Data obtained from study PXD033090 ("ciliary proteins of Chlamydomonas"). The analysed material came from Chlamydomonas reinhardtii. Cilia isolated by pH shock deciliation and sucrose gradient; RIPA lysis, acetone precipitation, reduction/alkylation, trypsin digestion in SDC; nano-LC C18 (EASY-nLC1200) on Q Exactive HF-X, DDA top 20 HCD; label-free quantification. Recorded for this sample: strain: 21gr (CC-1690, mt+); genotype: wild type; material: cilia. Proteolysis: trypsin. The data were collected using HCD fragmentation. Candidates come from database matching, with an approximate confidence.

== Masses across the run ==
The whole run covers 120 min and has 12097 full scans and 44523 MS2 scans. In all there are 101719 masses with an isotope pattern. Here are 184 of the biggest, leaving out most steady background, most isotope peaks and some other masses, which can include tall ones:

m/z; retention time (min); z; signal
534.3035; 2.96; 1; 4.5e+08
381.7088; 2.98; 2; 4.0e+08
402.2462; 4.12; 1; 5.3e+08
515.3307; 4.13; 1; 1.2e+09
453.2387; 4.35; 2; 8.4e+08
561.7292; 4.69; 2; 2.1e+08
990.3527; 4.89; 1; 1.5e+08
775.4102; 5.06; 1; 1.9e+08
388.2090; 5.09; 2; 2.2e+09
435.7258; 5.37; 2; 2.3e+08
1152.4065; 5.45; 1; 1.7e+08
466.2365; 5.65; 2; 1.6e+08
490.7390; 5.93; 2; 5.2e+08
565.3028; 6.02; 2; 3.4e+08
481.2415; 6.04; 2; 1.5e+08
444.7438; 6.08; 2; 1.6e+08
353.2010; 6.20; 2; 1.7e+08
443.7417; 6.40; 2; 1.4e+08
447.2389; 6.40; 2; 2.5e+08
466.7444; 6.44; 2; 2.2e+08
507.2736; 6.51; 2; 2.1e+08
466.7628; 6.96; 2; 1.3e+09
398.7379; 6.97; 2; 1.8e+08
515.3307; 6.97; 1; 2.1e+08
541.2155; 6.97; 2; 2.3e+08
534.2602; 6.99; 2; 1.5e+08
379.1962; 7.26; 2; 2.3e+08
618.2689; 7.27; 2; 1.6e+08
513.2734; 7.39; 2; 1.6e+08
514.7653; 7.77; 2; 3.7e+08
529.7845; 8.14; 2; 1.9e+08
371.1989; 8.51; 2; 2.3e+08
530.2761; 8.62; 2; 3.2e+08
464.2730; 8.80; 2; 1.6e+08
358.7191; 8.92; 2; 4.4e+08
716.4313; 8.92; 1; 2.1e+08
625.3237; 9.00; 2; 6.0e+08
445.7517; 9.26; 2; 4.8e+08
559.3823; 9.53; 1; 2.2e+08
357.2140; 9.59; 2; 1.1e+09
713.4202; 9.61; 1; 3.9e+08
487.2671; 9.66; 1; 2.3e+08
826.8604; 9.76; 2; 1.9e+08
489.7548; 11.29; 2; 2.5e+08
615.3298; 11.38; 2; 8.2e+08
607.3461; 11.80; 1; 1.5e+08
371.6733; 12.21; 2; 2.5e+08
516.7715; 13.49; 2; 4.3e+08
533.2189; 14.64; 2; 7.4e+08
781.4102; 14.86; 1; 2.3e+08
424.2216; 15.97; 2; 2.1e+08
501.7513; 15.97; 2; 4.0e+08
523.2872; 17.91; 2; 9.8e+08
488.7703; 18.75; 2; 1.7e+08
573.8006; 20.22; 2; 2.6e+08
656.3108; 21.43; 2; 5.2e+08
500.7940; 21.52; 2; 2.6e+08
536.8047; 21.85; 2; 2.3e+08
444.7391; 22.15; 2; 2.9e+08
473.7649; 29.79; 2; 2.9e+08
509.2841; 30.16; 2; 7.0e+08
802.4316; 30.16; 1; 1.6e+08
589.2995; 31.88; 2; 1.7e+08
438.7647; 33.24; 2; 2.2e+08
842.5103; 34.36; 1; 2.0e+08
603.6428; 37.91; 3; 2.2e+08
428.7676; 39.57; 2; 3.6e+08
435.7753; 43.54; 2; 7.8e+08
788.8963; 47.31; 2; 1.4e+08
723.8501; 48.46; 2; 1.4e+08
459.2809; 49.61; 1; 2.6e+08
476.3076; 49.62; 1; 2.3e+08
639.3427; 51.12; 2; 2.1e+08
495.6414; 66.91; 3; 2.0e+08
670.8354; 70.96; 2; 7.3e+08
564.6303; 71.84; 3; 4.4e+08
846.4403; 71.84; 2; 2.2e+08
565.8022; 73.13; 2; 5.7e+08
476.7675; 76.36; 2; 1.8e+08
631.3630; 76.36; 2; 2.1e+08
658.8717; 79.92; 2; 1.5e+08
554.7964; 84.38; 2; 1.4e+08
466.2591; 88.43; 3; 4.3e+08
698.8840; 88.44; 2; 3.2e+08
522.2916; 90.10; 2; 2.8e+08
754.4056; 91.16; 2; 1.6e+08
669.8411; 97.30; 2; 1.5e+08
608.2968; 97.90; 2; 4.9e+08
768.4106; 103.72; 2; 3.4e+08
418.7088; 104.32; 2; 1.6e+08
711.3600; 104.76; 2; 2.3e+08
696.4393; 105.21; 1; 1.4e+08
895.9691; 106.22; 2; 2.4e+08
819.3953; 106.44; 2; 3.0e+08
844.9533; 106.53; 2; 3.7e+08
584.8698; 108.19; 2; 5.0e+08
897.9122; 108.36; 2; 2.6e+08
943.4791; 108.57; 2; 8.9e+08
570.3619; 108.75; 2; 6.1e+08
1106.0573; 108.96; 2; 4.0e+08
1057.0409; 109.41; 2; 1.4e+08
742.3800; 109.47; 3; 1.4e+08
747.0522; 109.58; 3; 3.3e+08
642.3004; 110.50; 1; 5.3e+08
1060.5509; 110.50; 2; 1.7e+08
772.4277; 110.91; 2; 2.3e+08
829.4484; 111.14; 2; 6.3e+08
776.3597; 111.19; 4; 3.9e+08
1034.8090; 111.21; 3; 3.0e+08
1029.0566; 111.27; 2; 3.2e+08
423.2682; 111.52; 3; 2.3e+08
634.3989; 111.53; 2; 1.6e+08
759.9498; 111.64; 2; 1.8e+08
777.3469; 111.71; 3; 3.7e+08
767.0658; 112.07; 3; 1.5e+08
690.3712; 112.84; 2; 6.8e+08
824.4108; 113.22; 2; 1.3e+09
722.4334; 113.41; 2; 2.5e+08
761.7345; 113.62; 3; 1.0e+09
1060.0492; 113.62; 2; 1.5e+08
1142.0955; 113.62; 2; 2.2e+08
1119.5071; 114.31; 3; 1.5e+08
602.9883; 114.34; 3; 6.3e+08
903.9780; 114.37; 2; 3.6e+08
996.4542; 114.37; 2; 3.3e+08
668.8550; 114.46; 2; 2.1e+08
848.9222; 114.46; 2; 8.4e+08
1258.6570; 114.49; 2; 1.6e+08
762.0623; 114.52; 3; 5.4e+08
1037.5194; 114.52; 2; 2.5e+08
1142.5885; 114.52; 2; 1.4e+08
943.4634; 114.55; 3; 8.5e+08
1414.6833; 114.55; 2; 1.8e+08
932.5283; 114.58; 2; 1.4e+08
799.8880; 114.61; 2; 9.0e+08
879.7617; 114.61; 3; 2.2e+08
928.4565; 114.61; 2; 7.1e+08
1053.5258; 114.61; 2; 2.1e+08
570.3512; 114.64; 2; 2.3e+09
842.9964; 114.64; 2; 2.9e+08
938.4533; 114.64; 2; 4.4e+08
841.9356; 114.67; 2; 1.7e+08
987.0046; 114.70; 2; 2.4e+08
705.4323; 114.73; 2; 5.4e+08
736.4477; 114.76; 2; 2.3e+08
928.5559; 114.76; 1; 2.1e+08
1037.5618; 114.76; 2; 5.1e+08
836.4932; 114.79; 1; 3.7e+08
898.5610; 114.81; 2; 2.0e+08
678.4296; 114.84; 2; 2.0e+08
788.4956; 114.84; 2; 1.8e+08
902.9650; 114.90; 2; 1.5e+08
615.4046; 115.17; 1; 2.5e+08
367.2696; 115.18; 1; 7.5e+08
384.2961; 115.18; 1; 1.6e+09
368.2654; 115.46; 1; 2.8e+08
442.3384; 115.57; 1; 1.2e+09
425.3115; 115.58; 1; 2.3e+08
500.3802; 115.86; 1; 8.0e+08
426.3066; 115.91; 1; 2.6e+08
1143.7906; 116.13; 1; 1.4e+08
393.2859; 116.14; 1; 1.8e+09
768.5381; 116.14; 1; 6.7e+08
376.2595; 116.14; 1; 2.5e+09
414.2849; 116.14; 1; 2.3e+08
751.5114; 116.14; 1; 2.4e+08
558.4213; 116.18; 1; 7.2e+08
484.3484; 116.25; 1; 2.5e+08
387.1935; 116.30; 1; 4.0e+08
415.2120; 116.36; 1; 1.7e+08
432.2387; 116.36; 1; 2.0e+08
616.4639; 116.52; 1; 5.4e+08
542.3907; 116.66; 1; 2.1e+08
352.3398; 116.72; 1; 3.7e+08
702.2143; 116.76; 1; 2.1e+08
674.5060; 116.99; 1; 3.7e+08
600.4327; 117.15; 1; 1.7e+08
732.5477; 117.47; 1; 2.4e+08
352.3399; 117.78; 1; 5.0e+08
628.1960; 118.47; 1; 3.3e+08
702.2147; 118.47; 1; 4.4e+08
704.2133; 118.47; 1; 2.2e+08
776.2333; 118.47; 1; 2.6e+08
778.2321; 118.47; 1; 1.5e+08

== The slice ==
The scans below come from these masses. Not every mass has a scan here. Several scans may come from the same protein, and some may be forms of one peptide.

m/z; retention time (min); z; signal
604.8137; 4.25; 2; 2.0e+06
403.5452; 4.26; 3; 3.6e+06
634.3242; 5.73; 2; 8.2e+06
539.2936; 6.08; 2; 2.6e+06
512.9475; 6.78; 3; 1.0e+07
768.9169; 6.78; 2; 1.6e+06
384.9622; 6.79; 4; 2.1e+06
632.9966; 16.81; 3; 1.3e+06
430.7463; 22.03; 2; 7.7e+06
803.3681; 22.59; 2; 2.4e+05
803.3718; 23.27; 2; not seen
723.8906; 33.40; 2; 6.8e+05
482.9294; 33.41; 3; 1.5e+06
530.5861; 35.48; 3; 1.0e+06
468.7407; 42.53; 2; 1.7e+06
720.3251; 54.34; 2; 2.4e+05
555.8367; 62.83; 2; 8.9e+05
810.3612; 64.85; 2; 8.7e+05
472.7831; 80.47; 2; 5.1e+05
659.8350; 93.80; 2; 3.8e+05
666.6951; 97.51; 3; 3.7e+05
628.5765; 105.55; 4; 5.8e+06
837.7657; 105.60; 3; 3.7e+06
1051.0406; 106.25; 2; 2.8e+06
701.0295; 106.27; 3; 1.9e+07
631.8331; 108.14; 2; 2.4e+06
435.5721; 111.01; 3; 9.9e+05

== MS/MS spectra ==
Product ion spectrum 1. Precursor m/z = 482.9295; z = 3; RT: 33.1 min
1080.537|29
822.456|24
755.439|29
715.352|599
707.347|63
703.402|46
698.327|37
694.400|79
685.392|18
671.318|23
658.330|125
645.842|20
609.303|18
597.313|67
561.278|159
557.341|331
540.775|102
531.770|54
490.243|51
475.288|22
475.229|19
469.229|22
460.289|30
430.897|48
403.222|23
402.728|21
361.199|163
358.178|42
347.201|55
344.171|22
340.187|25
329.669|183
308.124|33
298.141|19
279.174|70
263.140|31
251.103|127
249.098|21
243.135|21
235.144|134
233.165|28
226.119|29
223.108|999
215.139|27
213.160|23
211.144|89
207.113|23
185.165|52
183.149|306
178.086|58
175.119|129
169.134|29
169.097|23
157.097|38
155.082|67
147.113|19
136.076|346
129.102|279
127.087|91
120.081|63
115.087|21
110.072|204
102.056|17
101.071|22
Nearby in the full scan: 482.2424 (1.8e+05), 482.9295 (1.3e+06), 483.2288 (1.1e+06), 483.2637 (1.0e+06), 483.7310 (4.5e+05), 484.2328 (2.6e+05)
Interpreted peaks: 175.12 y1+ | 347.20 y3+ | 460.29 y4+ | 557.34 y5+ | 279.17 y5++ | 694.40 y6+ | 822.46 y7+ | 1080.54 y9+ | 540.78 y9++ | 597.31 y10++ | 645.84 y11++ | 430.90 y11+++ | 157.10 b2+ | 402.73 y7-H2O++ | 403.22 y7-NH3++ | 531.77 y9-H2O++ | 129.10 a2+ | 340.19 internal-PIE | 469.23 internal-PIEE | 101.07 immonium Q | 102.06 immonium E | 110.07 immonium H
Call: GVPIEEQHPITAR, 99%
From: Uncharacterized protein (CHLRE_02g144450v5, A8J0T8)

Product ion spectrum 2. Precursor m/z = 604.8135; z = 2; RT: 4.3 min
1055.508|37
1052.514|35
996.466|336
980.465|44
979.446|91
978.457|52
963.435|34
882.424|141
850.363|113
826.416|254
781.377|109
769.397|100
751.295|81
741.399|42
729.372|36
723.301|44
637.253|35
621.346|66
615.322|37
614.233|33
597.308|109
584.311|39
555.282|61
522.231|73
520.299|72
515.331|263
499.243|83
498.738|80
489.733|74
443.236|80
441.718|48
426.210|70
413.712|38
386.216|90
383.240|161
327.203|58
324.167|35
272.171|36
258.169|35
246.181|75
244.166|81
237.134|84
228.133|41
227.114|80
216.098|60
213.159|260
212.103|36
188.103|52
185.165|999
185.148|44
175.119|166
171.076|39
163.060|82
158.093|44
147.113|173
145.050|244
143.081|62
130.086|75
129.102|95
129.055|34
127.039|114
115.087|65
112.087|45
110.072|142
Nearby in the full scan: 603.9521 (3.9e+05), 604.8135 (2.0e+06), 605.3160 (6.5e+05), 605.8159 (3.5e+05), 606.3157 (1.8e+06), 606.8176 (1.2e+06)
Interpreted peaks: 147.11 y1+ | 246.18 y2+ | 383.24 y3+ | 520.30 y4+ | 621.35 y5+ | 781.38 y6+ | 882.42 y7+ | 441.72 y7++ | 996.47 y8+ | 498.74 y8++ | 555.28 y9++ | 213.16 b2+ | 327.20 b3+ | 129.10 y1-H2O+ | 130.09 y1-NH3+ | 978.46 y8-H2O+ | 979.45 y8-NH3+ | 489.73 y8-H2O++ | 185.17 a2+ | 188.10 internal-NT-CO | 216.10 internal-NT | 228.13 internal-IN | 237.13 internal-HV | 110.07 immonium H | 499.24 y8++ isotope
Call: VINTC[+57.0215]THHVK, 99%
From: EF-hand domain-containing protein (CHLRE_13g562800v5, A0A2K3CZ36)

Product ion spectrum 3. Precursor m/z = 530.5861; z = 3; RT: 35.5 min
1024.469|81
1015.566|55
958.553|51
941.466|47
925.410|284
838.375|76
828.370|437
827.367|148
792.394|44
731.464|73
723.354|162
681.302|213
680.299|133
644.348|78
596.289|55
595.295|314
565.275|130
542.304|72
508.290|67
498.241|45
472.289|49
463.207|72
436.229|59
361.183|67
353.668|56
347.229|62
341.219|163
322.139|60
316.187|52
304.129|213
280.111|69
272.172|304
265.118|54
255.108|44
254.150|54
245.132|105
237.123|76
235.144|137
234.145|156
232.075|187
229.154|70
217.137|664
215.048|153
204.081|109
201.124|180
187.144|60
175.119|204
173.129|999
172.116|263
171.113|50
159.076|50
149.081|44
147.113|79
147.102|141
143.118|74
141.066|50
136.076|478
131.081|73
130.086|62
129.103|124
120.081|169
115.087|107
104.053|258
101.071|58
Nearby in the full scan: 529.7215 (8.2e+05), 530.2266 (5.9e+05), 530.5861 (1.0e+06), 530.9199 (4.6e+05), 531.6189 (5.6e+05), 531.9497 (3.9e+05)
Interpreted peaks: 175.12 y1+ | 361.18 y3+ | 498.24 y4+ | 595.30 y5+ | 723.35 y6+ | 838.38 y7+ | 925.41 y8+ | 463.21 y8++ | 1024.47 y9+ | 245.13 b2+ | 353.67 y6-NH3++ | 217.14 a2+ | 304.13 internal-GTY-H2O | 322.14 internal-GTY | 101.07 immonium Q | 104.05 immonium M | 136.08 immonium Y
Call: MLGTYVSDQPHADR, 99%
From: Uncharacterized protein (CHLRE_02g144450v5, A8J0T8)

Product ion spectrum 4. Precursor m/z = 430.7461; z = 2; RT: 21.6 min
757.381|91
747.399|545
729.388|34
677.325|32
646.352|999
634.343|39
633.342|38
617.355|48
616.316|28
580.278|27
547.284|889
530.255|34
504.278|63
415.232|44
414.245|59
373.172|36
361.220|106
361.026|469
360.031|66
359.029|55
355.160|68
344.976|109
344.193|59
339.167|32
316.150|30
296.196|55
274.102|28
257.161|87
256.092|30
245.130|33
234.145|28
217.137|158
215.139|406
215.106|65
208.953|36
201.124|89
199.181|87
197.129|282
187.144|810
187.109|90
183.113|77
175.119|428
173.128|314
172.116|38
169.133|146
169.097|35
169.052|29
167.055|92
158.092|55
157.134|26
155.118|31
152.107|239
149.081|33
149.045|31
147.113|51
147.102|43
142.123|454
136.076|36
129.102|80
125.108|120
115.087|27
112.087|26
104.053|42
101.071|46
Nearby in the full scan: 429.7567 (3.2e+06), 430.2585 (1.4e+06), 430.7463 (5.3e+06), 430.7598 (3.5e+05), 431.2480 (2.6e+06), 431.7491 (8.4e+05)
Interpreted peaks: 175.12 y1+ | 361.22 y3+ | 547.28 y5+ | 646.35 y6+ | 747.40 y7+ | 215.14 b2+ | 158.09 y1-NH3+ | 257.16 y2-NH3+ | 344.19 y3-NH3+ | 414.25 y4-H2O+ | 415.23 y4-NH3+ | 530.26 y5-NH3+ | 729.39 y7-H2O+ | 197.13 b2-H2O+ | 296.20 b3-H2O+ | 187.14 a2+ | 169.10 internal-SV-H2O | 173.13 internal-TV-CO | 183.11 internal-TV-H2O | 187.11 internal-SV | 201.12 internal-TV | 256.09 internal-DAS-H2O | 274.10 internal-DAS | 316.15 internal-TVD | 373.17 internal-VDAS | 112.09 immonium R-NH3
Call: LTVDASVR, 99%
From: Uncharacterized protein (CHLRE_02g144450v5, A8J0T8)

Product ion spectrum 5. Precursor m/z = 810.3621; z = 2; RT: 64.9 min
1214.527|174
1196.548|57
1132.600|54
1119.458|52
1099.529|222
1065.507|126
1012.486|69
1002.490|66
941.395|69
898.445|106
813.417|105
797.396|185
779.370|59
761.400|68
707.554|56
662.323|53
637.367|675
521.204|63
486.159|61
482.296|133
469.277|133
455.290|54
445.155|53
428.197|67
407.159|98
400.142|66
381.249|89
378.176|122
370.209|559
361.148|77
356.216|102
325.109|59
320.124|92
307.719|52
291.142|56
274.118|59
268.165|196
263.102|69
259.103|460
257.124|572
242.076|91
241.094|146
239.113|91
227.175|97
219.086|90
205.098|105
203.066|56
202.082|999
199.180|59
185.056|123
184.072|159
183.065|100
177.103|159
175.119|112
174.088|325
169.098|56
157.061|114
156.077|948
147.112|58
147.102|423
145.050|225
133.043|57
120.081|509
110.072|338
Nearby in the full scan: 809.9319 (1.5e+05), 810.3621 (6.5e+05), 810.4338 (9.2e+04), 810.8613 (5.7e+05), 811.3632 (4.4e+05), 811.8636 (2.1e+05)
Interpreted peaks: 156.08 y1+ | 257.12 y2+ | 370.21 y3+ | 469.28 y4+ | 637.37 y6+ | 797.40 y7+ | 898.45 y8+ | 1012.49 y9+ | 1099.53 y10+ | 202.08 b2+ | 259.10 b3+ | 521.20 b5+ | 239.11 y2-H2O+ | 184.07 b2-H2O+ | 185.06 b2-NH3+ | 241.09 b3-H2O+ | 242.08 b3-NH3+ | 174.09 a2+ | 169.10 internal-PA | 177.10 internal-GF-CO | 203.07 internal-DS | 205.10 internal-GF | 263.10 internal-FD | 268.17 internal-PAV | 320.12 internal-GFD | 381.25 internal-PAVL | 407.16 internal-SGFD | 428.20 internal-C[+57.0215]PAV | 482.30 internal-PAVLT | 110.07 immonium H | 120.08 immonium F | 133.04 immonium C(cam)
Call: NSGFDSNTC[+57.0215]PAVLTH, 99%
From: Uncharacterized protein (CHLRE_02g144450v5, A8J0T8)

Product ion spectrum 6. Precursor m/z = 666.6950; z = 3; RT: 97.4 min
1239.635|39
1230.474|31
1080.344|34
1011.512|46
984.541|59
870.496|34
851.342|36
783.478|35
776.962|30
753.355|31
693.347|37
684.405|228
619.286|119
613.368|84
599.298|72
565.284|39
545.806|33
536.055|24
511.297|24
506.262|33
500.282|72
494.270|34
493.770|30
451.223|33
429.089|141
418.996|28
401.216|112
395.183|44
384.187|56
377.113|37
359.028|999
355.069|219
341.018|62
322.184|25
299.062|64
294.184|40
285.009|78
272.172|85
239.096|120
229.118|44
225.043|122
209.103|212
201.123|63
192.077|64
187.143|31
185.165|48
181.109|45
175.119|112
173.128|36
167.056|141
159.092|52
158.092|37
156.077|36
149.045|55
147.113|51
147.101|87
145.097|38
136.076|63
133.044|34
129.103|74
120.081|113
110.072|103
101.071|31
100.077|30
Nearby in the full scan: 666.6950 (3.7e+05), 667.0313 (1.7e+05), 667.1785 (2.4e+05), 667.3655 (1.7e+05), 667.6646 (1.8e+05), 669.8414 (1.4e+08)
Interpreted peaks: 175.12 y1+ | 401.22 y3+ | 500.28 y4+ | 613.37 y5+ | 684.41 y6+ | 783.48 y7+ | 870.50 y8+ | 984.54 y9+ | 209.10 b2+ | 395.18 b3+ | 451.22 b9++ | 693.35 b14++ | 158.09 y1-NH3+ | 384.19 y3-NH3+ | 599.30 b12-H2O++ | 181.11 a2+ | 110.07 immonium H | 159.09 immonium W
Call: AHWLAHGAGINSVAIVPER, 99%
From: EF-hand domain-containing protein (CHLRE_13g562800v5, A0A2K3CZ36)

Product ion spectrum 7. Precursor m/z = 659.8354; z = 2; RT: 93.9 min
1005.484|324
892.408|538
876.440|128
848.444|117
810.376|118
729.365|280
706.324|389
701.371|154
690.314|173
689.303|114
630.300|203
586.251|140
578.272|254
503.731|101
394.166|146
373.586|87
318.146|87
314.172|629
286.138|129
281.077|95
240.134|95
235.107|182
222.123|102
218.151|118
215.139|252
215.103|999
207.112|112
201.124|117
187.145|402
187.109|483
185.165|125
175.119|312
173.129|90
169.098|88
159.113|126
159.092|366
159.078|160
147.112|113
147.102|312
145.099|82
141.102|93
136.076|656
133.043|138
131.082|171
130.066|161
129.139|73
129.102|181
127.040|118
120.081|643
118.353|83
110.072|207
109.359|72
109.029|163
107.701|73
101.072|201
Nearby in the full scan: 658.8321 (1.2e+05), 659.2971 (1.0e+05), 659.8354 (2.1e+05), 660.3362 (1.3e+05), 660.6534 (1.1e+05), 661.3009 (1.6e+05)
Interpreted peaks: 175.12 y1+ | 578.27 y5+ | 706.32 y6+ | 892.41 y7+ | 215.10 b2+ | 314.17 b3+ | 689.30 y6-NH3+ | 187.11 a2+ | 101.07 immonium Q | 159.09 immonium W
Call: DVVLWQGNTMR, 99%
From: EF-hand domain-containing protein (CHLRE_13g562800v5, A0A2K3CZ36)

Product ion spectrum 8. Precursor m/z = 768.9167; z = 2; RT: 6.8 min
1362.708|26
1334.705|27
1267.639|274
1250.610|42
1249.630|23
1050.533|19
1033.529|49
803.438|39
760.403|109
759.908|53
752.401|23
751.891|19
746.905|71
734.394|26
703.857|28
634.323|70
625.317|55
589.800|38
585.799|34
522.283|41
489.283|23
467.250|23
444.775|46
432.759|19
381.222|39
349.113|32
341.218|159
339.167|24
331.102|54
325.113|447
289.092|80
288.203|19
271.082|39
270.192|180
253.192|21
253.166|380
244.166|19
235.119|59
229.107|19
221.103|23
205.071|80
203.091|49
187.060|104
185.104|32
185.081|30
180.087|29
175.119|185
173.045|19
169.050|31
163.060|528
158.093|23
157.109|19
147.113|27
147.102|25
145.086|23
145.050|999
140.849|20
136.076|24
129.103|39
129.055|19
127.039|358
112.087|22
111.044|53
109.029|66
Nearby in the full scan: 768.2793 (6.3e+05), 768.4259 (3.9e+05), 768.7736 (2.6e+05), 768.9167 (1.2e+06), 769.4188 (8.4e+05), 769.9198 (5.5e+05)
Interpreted peaks: 175.12 y1+ | 288.20 y2+ | 803.44 y7+ | 1033.53 y9+ | 585.80 y10++ | 1267.64 y11+ | 634.32 y11++ | 270.19 b2+ | 734.39 b6+ | 1050.53 b9+ | 589.80 b10++ | 1249.63 b11+ | 625.32 b11++ | 1362.71 b12+ | 157.11 y1-H2O+ | 158.09 y1-NH3+ | 1250.61 y11-NH3+ | 703.86 y12-NH3++ | 253.17 b2-NH3+ | 759.91 precursor-H2O++ | 760.40 precursor-NH3++ | 112.09 immonium R-NH3
Call: IRPHTETTNQALR, 99%
From: Uncharacterized protein (CHLRE_02g144450v5, A8J0T8)

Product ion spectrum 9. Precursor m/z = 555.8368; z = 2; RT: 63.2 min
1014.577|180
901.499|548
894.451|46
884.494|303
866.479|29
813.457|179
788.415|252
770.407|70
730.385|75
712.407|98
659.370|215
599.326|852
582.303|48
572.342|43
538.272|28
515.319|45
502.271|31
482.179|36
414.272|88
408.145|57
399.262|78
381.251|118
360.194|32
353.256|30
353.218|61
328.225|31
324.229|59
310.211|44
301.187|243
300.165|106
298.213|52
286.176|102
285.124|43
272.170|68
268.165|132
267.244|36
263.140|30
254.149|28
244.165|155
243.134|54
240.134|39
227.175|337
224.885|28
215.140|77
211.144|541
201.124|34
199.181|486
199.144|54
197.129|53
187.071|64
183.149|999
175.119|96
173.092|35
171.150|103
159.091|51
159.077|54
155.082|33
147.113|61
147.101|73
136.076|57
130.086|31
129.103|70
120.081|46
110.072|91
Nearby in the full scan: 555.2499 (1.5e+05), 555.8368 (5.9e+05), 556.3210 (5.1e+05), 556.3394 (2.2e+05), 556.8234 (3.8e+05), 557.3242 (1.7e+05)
Interpreted peaks: 175.12 y1+ | 360.19 y3+ | 502.27 y5+ | 599.33 y6+ | 300.17 y6++ | 712.41 y7+ | 813.46 y8+ | 884.49 y9+ | 227.18 b2+ | 298.21 b3+ | 399.26 b4+ | 582.30 y6-NH3+ | 866.48 y9-H2O+ | 381.25 b4-H2O+ | 199.18 a2+ | 240.13 internal-PAA | 268.17 internal-LAT-H2O | 286.18 internal-LAT | 353.22 internal-LPAA
Call: LLATLPAAQGR, 99%
From: EF-hand domain-containing protein (CHLRE_13g562800v5, A0A2K3CZ36)

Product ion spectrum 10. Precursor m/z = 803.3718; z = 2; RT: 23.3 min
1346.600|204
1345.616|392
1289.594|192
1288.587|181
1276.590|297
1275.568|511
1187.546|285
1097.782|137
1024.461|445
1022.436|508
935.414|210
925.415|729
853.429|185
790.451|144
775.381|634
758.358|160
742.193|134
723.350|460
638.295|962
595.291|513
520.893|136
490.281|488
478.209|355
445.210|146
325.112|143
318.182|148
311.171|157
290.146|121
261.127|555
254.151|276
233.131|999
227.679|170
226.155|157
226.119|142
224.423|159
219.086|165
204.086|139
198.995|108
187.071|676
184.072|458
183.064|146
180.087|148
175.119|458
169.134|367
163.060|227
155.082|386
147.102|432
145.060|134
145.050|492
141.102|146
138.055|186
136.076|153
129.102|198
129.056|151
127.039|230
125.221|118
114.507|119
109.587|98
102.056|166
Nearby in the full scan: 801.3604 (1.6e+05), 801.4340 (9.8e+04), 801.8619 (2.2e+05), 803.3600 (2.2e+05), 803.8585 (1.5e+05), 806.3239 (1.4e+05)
Against scan 3, the neutral mass is about 15.99 Da heavier. Shared peaks include that scan's y1+, y5+, y6+ and y8+. Shifted by that mass: scan 3's b2+ to 261.13.
Interpreted peaks: 175.12 y1+ | 290.15 y2+ | 595.29 y5+ | 723.35 y6+ | 925.42 y8+ | 1187.55 y10+ | 1288.59 y11+ | 1345.62 y12+ | 261.13 b2+ | 254.15 b3-CH4SO+ | 233.13 a2+ | 478.21 internal-DQPH | 136.08 immonium Y | 1289.59 y11+ isotope
Call: M[+15.9949]LGTYVSDQPHADR, 99%
From: Uncharacterized protein (CHLRE_02g144450v5, A8J0T8)

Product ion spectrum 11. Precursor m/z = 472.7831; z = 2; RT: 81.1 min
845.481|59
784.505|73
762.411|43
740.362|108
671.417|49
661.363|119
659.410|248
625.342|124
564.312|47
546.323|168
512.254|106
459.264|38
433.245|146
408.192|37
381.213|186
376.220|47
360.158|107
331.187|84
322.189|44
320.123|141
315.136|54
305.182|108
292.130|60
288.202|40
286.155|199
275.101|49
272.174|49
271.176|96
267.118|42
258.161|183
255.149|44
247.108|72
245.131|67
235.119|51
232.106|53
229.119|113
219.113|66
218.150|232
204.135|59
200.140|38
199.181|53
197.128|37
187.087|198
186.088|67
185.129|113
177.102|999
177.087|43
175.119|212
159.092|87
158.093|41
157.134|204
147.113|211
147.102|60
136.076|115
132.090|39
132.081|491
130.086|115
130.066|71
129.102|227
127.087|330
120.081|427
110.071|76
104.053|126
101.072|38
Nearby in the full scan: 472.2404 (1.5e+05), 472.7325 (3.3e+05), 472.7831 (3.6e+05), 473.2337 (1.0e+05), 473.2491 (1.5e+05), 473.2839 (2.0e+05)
Interpreted peaks: 147.11 y1+ | 204.14 y2+ | 305.18 y3+ | 376.22 y4+ | 433.25 y5+ | 546.32 y6+ | 659.41 y7+ | 845.48 y8+ | 286.16 b2+ | 129.10 y1-H2O+ | 130.09 y1-NH3+ | 258.16 a2+ | 159.09 immonium W
Call: VWLIGATGK, 99%
From: EF-hand domain-containing protein (CHLRE_13g562800v5, A0A2K3CZ36)

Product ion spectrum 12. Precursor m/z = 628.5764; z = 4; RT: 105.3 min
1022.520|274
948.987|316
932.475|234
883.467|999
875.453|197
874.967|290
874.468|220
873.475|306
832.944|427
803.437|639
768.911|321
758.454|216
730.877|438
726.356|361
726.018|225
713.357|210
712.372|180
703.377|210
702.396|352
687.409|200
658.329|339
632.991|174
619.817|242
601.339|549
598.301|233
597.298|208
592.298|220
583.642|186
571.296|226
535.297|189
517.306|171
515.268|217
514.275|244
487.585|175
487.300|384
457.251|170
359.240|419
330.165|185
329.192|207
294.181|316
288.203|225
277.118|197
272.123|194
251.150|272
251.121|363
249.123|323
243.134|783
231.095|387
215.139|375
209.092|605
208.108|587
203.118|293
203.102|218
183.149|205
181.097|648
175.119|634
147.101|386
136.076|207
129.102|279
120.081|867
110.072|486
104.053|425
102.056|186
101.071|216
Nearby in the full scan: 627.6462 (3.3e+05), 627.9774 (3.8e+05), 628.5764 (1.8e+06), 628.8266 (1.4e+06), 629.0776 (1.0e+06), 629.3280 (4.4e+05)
Relative to scan 8, this peptide measures about 974.46 Da heavier. Shared peaks include scan 8's y1+, y2+ and y7+.
Interpreted peaks: 175.12 y1+ | 288.20 y2+ | 359.24 y3+ | 487.30 y4+ | 601.34 y5+ | 702.40 y6+ | 803.44 y7+ | 932.48 y8+ | 712.37 y12++ | 768.91 y13++ | 832.94 y14++ | 883.47 y15++ | 948.99 y16++ | 632.99 y16+++ | 1022.52 y17++ | 703.38 y12-H2O++ | 874.47 y15-H2O++ | 208.11 b2-H2O+ | 209.09 b2-NH3+ | 597.30 b5-H2O+ | 730.88 b12-H2O++ | 101.07 a1+ | 203.10 internal-TT | 215.14 internal-LE-CO | 231.10 internal-TE | 243.13 internal-LE | 249.12 internal-EF-CO | 277.12 internal-EF | 102.06 immonium E | 104.05 immonium M | 110.07 immonium H | 120.08 immonium F | 874.97 y15-H2O++ isotope
Call: QPLEFMTQIRPHTETTNQALR, 99%
From: Uncharacterized protein (CHLRE_02g144450v5, A8J0T8)

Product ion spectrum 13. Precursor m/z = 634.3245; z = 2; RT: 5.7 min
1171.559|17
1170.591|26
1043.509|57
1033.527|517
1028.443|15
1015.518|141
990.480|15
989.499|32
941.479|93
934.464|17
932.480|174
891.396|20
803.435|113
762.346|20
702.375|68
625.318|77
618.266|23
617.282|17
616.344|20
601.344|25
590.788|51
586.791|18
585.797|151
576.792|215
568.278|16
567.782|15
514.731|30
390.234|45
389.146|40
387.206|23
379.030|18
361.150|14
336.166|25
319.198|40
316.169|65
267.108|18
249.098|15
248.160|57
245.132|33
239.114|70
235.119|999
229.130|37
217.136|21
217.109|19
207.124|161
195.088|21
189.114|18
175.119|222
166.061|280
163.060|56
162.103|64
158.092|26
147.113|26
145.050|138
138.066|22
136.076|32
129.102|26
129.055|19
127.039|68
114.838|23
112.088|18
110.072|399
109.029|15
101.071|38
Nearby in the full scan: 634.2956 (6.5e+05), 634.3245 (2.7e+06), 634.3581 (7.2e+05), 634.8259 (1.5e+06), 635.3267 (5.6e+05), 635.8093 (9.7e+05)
Against scan 8, the neutral mass is about 269.18 Da lighter. Recurring here: scan 8's y1+, y7+, y9+ and y10++.
Interpreted peaks: 175.12 y1+ | 601.34 y5+ | 803.44 y7+ | 932.48 y8+ | 1033.53 y9+ | 1170.59 y10+ | 585.80 y10++ | 235.12 b2+ | 336.17 b3+ | 158.09 y1-NH3+ | 1015.52 y9-H2O+ | 576.79 y10-H2O++ | 217.11 b2-H2O+ | 891.40 b8-H2O+ | 207.12 a2+ | 625.32 precursor-H2O++ | 239.11 internal-HT | 101.07 immonium Q | 110.07 immonium H | 112.09 immonium R-NH3
Call: PHTETTNQALR, 99%
From: Uncharacterized protein (CHLRE_02g144450v5, A8J0T8)

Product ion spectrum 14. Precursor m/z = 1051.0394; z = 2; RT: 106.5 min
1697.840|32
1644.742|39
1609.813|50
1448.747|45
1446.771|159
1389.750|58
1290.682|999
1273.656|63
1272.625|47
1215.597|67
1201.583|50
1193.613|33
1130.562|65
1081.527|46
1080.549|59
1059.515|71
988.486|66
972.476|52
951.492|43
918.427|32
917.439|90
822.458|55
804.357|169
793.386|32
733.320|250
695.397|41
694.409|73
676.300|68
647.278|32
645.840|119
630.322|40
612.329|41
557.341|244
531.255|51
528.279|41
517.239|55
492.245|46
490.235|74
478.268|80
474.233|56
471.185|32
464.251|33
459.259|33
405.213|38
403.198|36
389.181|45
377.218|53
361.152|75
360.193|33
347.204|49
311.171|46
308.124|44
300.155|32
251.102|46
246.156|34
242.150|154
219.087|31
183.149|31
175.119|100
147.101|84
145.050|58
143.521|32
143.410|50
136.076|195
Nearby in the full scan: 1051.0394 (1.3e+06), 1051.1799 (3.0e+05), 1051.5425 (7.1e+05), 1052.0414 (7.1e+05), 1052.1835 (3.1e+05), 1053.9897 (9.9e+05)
Relative to scan 1, this peptide measures about 654.30 Da heavier. Recurring here: scan 1's y1+, y3+, y5+, y7+, y9+ and y11++.
Interpreted peaks: 175.12 y1+ | 246.16 y2+ | 347.20 y3+ | 557.34 y5+ | 822.46 y7+ | 951.49 y8+ | 1080.55 y9+ | 1290.68 y11+ | 645.84 y11++ | 1389.75 y12+ | 1446.77 y13+ | 242.15 b3+ | 405.21 b4+ | 492.25 b5+ | 1273.66 y11-NH3+ | 474.23 b5-H2O+ | 793.39 b8-H2O+ | 377.22 a4+ | 464.25 a5+ | 251.10 internal-YS | 308.12 internal-SYG | 471.19 internal-YSYG | 136.08 immonium Y
Call: AGLYSYGVPIEEQHPITAR, 99%
From: Uncharacterized protein (CHLRE_02g144450v5, A8J0T8)

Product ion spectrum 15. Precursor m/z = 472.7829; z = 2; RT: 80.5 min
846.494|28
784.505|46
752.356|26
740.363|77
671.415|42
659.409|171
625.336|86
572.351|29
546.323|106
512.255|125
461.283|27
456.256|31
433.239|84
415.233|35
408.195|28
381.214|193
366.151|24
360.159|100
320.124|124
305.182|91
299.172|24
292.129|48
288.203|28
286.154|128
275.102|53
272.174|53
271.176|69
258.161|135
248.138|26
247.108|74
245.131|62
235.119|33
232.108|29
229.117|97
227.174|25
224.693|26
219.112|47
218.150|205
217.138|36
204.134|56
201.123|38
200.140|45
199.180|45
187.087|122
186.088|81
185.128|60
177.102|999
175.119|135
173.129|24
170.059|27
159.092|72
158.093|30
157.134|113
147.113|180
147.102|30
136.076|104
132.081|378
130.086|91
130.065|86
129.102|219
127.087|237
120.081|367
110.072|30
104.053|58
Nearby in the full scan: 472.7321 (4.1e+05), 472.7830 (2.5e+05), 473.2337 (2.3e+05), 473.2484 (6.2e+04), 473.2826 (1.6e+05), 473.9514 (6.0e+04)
The same precursor as scan 11. The peaks in common include scan 11's b2+, y1+, y2+, y3+, y5+, y6+ and y7+.
Interpreted peaks: 147.11 y1+ | 204.13 y2+ | 305.18 y3+ | 433.24 y5+ | 546.32 y6+ | 659.41 y7+ | 286.15 b2+ | 129.10 y1-H2O+ | 130.09 y1-NH3+ | 415.23 y5-H2O+ | 258.16 a2+ | 159.09 immonium W
Call: VWLIGATGK, 99%
From: EF-hand domain-containing protein (CHLRE_13g562800v5, A0A2K3CZ36)

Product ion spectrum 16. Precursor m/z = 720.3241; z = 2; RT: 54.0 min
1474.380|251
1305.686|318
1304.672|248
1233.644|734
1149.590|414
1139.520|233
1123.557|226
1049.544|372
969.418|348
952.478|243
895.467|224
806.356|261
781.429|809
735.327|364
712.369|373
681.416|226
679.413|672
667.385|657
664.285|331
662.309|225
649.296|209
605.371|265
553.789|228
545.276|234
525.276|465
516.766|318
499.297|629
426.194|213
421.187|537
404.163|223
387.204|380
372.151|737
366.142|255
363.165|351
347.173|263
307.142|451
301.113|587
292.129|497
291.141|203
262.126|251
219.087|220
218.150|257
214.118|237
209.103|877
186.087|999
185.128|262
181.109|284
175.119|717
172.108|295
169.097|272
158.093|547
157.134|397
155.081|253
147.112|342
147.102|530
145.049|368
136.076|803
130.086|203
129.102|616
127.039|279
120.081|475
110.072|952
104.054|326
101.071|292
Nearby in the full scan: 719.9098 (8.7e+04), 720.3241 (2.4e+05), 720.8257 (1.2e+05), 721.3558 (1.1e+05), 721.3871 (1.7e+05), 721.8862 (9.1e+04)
Interpreted peaks: 147.11 y1+ | 307.14 y2+ | 421.19 y3+ | 664.29 y5+ | 735.33 y6+ | 806.36 y7+ | 969.42 y8+ | 1139.52 y10+ | 186.09 b2+ | 301.11 b3+ | 372.15 b4+ | 129.10 y1-H2O+ | 130.09 y1-NH3+ | 404.16 y3-NH3+ | 158.09 a2+ | 363.17 internal-YAAG | 136.08 immonium Y
Call: NADAVYAAGWNC[+57.0215]K, 99%
From: EF-hand domain-containing protein (CHLRE_13g562800v5, A0A2K3CZ36)

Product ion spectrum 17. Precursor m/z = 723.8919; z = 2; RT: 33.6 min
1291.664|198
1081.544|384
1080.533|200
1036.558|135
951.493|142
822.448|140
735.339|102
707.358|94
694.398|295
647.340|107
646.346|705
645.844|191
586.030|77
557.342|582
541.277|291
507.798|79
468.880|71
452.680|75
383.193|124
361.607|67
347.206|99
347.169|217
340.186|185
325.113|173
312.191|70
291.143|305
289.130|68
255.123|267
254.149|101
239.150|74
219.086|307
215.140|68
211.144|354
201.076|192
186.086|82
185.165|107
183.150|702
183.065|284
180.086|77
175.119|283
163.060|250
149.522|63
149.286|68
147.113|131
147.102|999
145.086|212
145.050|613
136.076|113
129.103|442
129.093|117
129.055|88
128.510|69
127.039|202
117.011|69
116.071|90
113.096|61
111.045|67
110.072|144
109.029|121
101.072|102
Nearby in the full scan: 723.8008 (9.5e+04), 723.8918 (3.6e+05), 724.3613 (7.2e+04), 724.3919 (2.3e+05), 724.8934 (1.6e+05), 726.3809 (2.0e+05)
Same neutral mass as scan 1, at another charge and at about the same time. Shared peaks include that scan's y1+, y3+, y5+, y6+, y7+, y9+ and y11++.
Interpreted peaks: 175.12 y1+ | 347.21 y3+ | 557.34 y5+ | 694.40 y6+ | 822.45 y7+ | 951.49 y8+ | 1080.53 y9+ | 645.84 y11++ | 254.15 b3+ | 129.10 a2+ | 312.19 internal-PIT | 340.19 internal-PIE | 101.07 immonium Q | 110.07 immonium H
Call: GVPIEEQHPITAR, 99%
From: Uncharacterized protein (CHLRE_02g144450v5, A8J0T8)

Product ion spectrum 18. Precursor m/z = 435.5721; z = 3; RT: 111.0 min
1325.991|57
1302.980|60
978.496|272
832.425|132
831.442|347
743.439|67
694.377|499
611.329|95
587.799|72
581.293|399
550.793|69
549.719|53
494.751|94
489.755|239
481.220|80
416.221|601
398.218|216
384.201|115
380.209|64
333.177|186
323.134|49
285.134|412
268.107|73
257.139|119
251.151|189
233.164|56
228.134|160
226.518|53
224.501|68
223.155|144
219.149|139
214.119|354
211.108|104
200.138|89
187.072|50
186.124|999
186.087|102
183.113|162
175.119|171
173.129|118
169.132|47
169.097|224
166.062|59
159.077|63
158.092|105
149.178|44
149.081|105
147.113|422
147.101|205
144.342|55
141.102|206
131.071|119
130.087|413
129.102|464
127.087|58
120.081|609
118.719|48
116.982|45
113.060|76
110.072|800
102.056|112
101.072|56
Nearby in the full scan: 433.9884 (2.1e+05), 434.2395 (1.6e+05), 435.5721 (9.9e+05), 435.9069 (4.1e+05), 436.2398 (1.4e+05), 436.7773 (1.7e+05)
Interpreted peaks: 147.11 y1+ | 333.18 y3+ | 581.29 y5+ | 694.38 y6+ | 831.44 y7+ | 416.22 y7++ | 978.50 y8+ | 489.76 y8++ | 228.13 b2+ | 611.33 b5+ | 129.10 y1-H2O+ | 130.09 y1-NH3+ | 587.80 y10-NH3++ | 211.11 b2-NH3+ | 200.14 a2+ | 159.08 internal-TG | 186.12 internal-NV-CO | 187.07 internal-GE | 214.12 internal-NV | 223.16 internal-HL-CO | 251.15 internal-HL | 257.14 internal-FH-CO | 285.13 internal-FH | 384.20 internal-VFH | 398.22 internal-FHL | 102.06 immonium E | 110.07 immonium H | 120.08 immonium F
Call: INVFHLFTGEK, 99%
From: EF-hand domain-containing protein (CHLRE_13g562800v5, A0A2K3CZ36)

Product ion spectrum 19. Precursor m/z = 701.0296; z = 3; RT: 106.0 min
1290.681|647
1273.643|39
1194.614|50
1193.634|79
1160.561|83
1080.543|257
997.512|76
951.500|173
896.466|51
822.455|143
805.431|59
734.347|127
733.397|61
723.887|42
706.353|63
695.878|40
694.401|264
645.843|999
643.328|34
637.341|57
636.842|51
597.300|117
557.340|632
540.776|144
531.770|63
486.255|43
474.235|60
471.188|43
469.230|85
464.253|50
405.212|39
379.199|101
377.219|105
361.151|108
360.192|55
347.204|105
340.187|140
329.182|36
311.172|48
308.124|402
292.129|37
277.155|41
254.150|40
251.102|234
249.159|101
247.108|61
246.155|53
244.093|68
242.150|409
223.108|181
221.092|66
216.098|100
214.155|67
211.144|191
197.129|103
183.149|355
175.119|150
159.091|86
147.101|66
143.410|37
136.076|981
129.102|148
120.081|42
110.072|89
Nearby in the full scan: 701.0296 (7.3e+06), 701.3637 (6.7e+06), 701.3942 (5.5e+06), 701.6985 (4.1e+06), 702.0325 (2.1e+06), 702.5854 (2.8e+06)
Same neutral mass as scan 14, in a different charge state and at about the same time. The peaks in common include that scan's y2+, y3+, y5+, y7+, y8+, y9+, y11+ and y11++.
Interpreted peaks: 175.12 y1+ | 246.16 y2+ | 347.20 y3+ | 557.34 y5+ | 694.40 y6+ | 822.46 y7+ | 951.50 y8+ | 1080.54 y9+ | 540.78 y9++ | 1193.63 y10+ | 1290.68 y11+ | 645.84 y11++ | 723.89 y13++ | 242.15 b3+ | 405.21 b4+ | 531.77 y9-H2O++ | 1273.64 y11-NH3+ | 636.84 y11-H2O++ | 474.24 b5-H2O+ | 214.16 a3+ | 377.22 a4+ | 183.15 internal-PI-CO | 197.13 internal-VP | 211.14 internal-PI | 221.09 internal-YG | 223.11 internal-YS-CO | 249.16 internal-LY-CO | 251.10 internal-YS | 254.15 internal-GVP | 277.16 internal-LY | 308.12 internal-SYG | 340.19 internal-PIE | 469.23 internal-PIEE | 471.19 internal-YSYG | 734.35 internal-PIEEQH | 110.07 immonium H | 136.08 immonium Y | 637.34 y11-H2O++ isotope
Call: AGLYSYGVPIEEQHPITAR, 99%
From: Uncharacterized protein (CHLRE_02g144450v5, A8J0T8)

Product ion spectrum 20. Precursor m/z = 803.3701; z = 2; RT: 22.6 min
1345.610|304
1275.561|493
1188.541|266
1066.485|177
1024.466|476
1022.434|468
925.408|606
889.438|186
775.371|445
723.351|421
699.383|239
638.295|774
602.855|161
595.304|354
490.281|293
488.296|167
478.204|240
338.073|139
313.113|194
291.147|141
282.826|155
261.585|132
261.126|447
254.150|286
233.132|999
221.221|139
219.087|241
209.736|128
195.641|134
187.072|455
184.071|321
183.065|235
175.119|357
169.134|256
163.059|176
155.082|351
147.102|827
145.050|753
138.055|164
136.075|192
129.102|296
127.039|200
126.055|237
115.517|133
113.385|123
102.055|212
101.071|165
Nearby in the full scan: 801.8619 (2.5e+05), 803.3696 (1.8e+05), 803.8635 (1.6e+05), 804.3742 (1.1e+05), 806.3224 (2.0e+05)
The same precursor as scan 10. Shared peaks include scan 10's b2+, y1+, y6+, y8+ and y12+.
Interpreted peaks: 175.12 y1+ | 723.35 y6+ | 925.41 y8+ | 1345.61 y12+ | 261.13 b2+ | 254.15 b3-CH4SO+ | 233.13 a2+ | 478.20 internal-DQPH | 101.07 immonium Q | 136.08 immonium Y
Call: M[+15.9949]LGTYVSDQPHADR, 90%
From: Uncharacterized protein (CHLRE_02g144450v5, A8J0T8)

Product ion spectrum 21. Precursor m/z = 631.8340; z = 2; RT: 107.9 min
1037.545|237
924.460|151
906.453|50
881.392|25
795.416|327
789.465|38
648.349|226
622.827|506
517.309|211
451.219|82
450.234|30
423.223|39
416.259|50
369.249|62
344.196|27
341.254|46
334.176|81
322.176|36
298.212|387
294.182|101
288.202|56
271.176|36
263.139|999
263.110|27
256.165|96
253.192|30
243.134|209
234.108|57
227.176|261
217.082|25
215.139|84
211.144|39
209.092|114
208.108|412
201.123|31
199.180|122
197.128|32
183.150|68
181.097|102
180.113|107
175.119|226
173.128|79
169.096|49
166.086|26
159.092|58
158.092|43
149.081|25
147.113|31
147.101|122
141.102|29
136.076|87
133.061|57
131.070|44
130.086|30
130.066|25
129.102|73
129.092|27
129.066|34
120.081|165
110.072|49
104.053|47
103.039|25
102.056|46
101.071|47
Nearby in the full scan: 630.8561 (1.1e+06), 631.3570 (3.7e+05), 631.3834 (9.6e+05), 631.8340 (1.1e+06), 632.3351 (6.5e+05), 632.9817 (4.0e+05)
Interpreted peaks: 175.12 y1+ | 288.20 y2+ | 416.26 y3+ | 517.31 y4+ | 648.35 y5+ | 795.42 y6+ | 924.46 y7+ | 1037.55 y8+ | 158.09 y1-NH3+ | 271.18 y2-NH3+ | 906.45 y7-H2O+ | 208.11 b2-H2O+ | 209.09 b2-NH3+ | 322.18 b3-NH3+ | 450.23 b4-H2O+ | 451.22 b4-NH3+ | 101.07 a1+ | 622.83 precursor-H2O++ | 183.15 internal-PL-CO | 211.14 internal-PL | 215.14 internal-LE-CO | 243.13 internal-LE | 102.06 immonium E | 104.05 immonium M | 120.08 immonium F
Call: QPLEFMTQIR, 99%
From: Uncharacterized protein (CHLRE_02g144450v5, A8J0T8)

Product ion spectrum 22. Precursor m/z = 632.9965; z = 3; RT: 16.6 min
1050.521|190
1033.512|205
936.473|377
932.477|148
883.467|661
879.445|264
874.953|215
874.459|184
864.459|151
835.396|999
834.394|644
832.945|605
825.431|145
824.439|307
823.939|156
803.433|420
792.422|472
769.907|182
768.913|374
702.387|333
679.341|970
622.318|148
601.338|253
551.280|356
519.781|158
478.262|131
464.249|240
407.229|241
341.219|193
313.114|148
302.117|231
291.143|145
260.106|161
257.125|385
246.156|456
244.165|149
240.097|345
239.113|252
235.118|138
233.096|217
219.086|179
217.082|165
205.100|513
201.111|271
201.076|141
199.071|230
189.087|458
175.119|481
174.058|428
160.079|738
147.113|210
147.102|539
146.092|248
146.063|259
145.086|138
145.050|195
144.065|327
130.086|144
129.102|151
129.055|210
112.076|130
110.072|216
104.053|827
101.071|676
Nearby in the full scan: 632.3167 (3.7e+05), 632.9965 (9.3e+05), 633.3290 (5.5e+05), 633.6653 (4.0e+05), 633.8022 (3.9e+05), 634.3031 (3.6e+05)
Against scan 8, this peptide measures about 360.15 Da heavier. Shared peaks include that scan's y1+, y7+ and y9+.
Interpreted peaks: 175.12 y1+ | 601.34 y5+ | 702.39 y6+ | 803.43 y7+ | 932.48 y8+ | 1033.51 y9+ | 768.91 y13++ | 832.95 y14++ | 883.47 y15++ | 233.10 b2+ | 864.46 b7+ | 823.94 y14-H2O++ | 824.44 y14-NH3++ | 874.46 y15-H2O++ | 874.95 y15-NH3++ | 205.10 a2+ | 101.07 immonium Q | 104.05 immonium M | 110.07 immonium H
Call: MTQIRPHTETTNQALR, 99%
From: Uncharacterized protein (CHLRE_02g144450v5, A8J0T8)

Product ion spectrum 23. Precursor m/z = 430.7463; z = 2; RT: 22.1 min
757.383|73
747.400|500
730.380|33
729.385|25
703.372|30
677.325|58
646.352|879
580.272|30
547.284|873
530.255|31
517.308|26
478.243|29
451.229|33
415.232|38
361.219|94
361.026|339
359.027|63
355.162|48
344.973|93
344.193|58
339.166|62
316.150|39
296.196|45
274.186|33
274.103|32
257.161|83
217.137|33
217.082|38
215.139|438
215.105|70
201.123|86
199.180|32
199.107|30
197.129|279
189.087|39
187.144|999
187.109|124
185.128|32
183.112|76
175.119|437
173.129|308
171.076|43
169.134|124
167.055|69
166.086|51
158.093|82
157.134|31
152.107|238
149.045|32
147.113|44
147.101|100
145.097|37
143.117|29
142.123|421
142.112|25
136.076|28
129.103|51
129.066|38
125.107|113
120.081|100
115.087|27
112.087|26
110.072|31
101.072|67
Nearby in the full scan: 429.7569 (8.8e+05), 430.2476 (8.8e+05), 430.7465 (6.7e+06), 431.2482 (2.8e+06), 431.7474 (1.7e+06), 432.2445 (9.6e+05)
Same precursor as scan 4. The peaks in common include that scan's b2+, y1+, y3+, y5+, y6+ and y7+.
Interpreted peaks: 175.12 y1+ | 274.19 y2+ | 361.22 y3+ | 547.28 y5+ | 646.35 y6+ | 747.40 y7+ | 215.14 b2+ | 158.09 y1-NH3+ | 257.16 y2-NH3+ | 344.19 y3-NH3+ | 415.23 y4-NH3+ | 530.26 y5-NH3+ | 729.39 y7-H2O+ | 730.38 y7-NH3+ | 197.13 b2-H2O+ | 296.20 b3-H2O+ | 187.14 a2+ | 173.13 internal-TV-CO | 183.11 internal-TV-H2O | 187.11 internal-SV | 201.12 internal-TV | 215.11 internal-VD | 274.10 internal-DAS | 316.15 internal-TVD | 112.09 immonium R-NH3
Call: LTVDASVR, 99%
From: Uncharacterized protein (CHLRE_02g144450v5, A8J0T8)

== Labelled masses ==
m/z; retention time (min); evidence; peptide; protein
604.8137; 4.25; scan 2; VINTC[+57.0215]THHVK; EF-hand domain-containing protein (A0A2K3CZ36)
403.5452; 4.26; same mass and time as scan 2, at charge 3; VINTC[+57.0215]THHVK; EF-hand domain-containing protein (A0A2K3CZ36)
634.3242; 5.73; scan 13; PHTETTNQALR; Uncharacterized protein (A8J0T8)
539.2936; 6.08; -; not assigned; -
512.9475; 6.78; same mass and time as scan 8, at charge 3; IRPHTETTNQALR; Uncharacterized protein (A8J0T8)
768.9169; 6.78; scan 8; IRPHTETTNQALR; Uncharacterized protein (A8J0T8)
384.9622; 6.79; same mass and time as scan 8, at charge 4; IRPHTETTNQALR; Uncharacterized protein (A8J0T8)
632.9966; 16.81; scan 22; MTQIRPHTETTNQALR; Uncharacterized protein (A8J0T8)
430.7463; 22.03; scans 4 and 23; LTVDASVR; Uncharacterized protein (A8J0T8)
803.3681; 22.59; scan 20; M[+15.9949]LGTYVSDQPHADR; Uncharacterized protein (A8J0T8)
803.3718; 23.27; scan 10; M[+15.9949]LGTYVSDQPHADR; Uncharacterized protein (A8J0T8)
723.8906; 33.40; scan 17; GVPIEEQHPITAR; Uncharacterized protein (A8J0T8)
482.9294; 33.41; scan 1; GVPIEEQHPITAR; Uncharacterized protein (A8J0T8)
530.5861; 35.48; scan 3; MLGTYVSDQPHADR; Uncharacterized protein (A8J0T8)
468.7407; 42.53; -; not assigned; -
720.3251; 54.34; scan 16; NADAVYAAGWNC[+57.0215]K; EF-hand domain-containing protein (A0A2K3CZ36)
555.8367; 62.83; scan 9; LLATLPAAQGR; EF-hand domain-containing protein (A0A2K3CZ36)
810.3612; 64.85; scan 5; NSGFDSNTC[+57.0215]PAVLTH; Uncharacterized protein (A8J0T8)
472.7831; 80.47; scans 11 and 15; VWLIGATGK; EF-hand domain-containing protein (A0A2K3CZ36)
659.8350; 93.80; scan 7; DVVLWQGNTMR; EF-hand domain-containing protein (A0A2K3CZ36)
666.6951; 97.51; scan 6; AHWLAHGAGINSVAIVPER; EF-hand domain-containing protein (A0A2K3CZ36)
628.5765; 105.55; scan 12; QPLEFMTQIRPHTETTNQALR; Uncharacterized protein (A8J0T8)
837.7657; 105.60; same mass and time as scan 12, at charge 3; QPLEFMTQIRPHTETTNQALR; Uncharacterized protein (A8J0T8)
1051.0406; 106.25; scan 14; AGLYSYGVPIEEQHPITAR; Uncharacterized protein (A8J0T8)
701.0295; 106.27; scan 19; AGLYSYGVPIEEQHPITAR; Uncharacterized protein (A8J0T8)
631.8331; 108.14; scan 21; QPLEFMTQIR; Uncharacterized protein (A8J0T8)
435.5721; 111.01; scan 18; INVFHLFTGEK; EF-hand domain-containing protein (A0A2K3CZ36)

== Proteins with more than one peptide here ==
- Scans 1, 3, 4, 5, 8, 10, 12, 13, 14, 17, 19, 20, 21, 22 and 23: 10 peptides of Uncharacterized protein (CHLRE_02g144450v5, A8J0T8). These scans cover residues 42-49, 72-86, 91-109 and 115-149 of its 196 residues.
- Scans 2, 6, 7, 9, 11, 15, 16 and 18: 7 peptides of EF-hand domain-containing protein (CHLRE_13g562800v5, A0A2K3CZ36). These scans cover residues 292-301, 323-333, 531-543, 591-601, 713-732 and 782-800 of its 999 residues.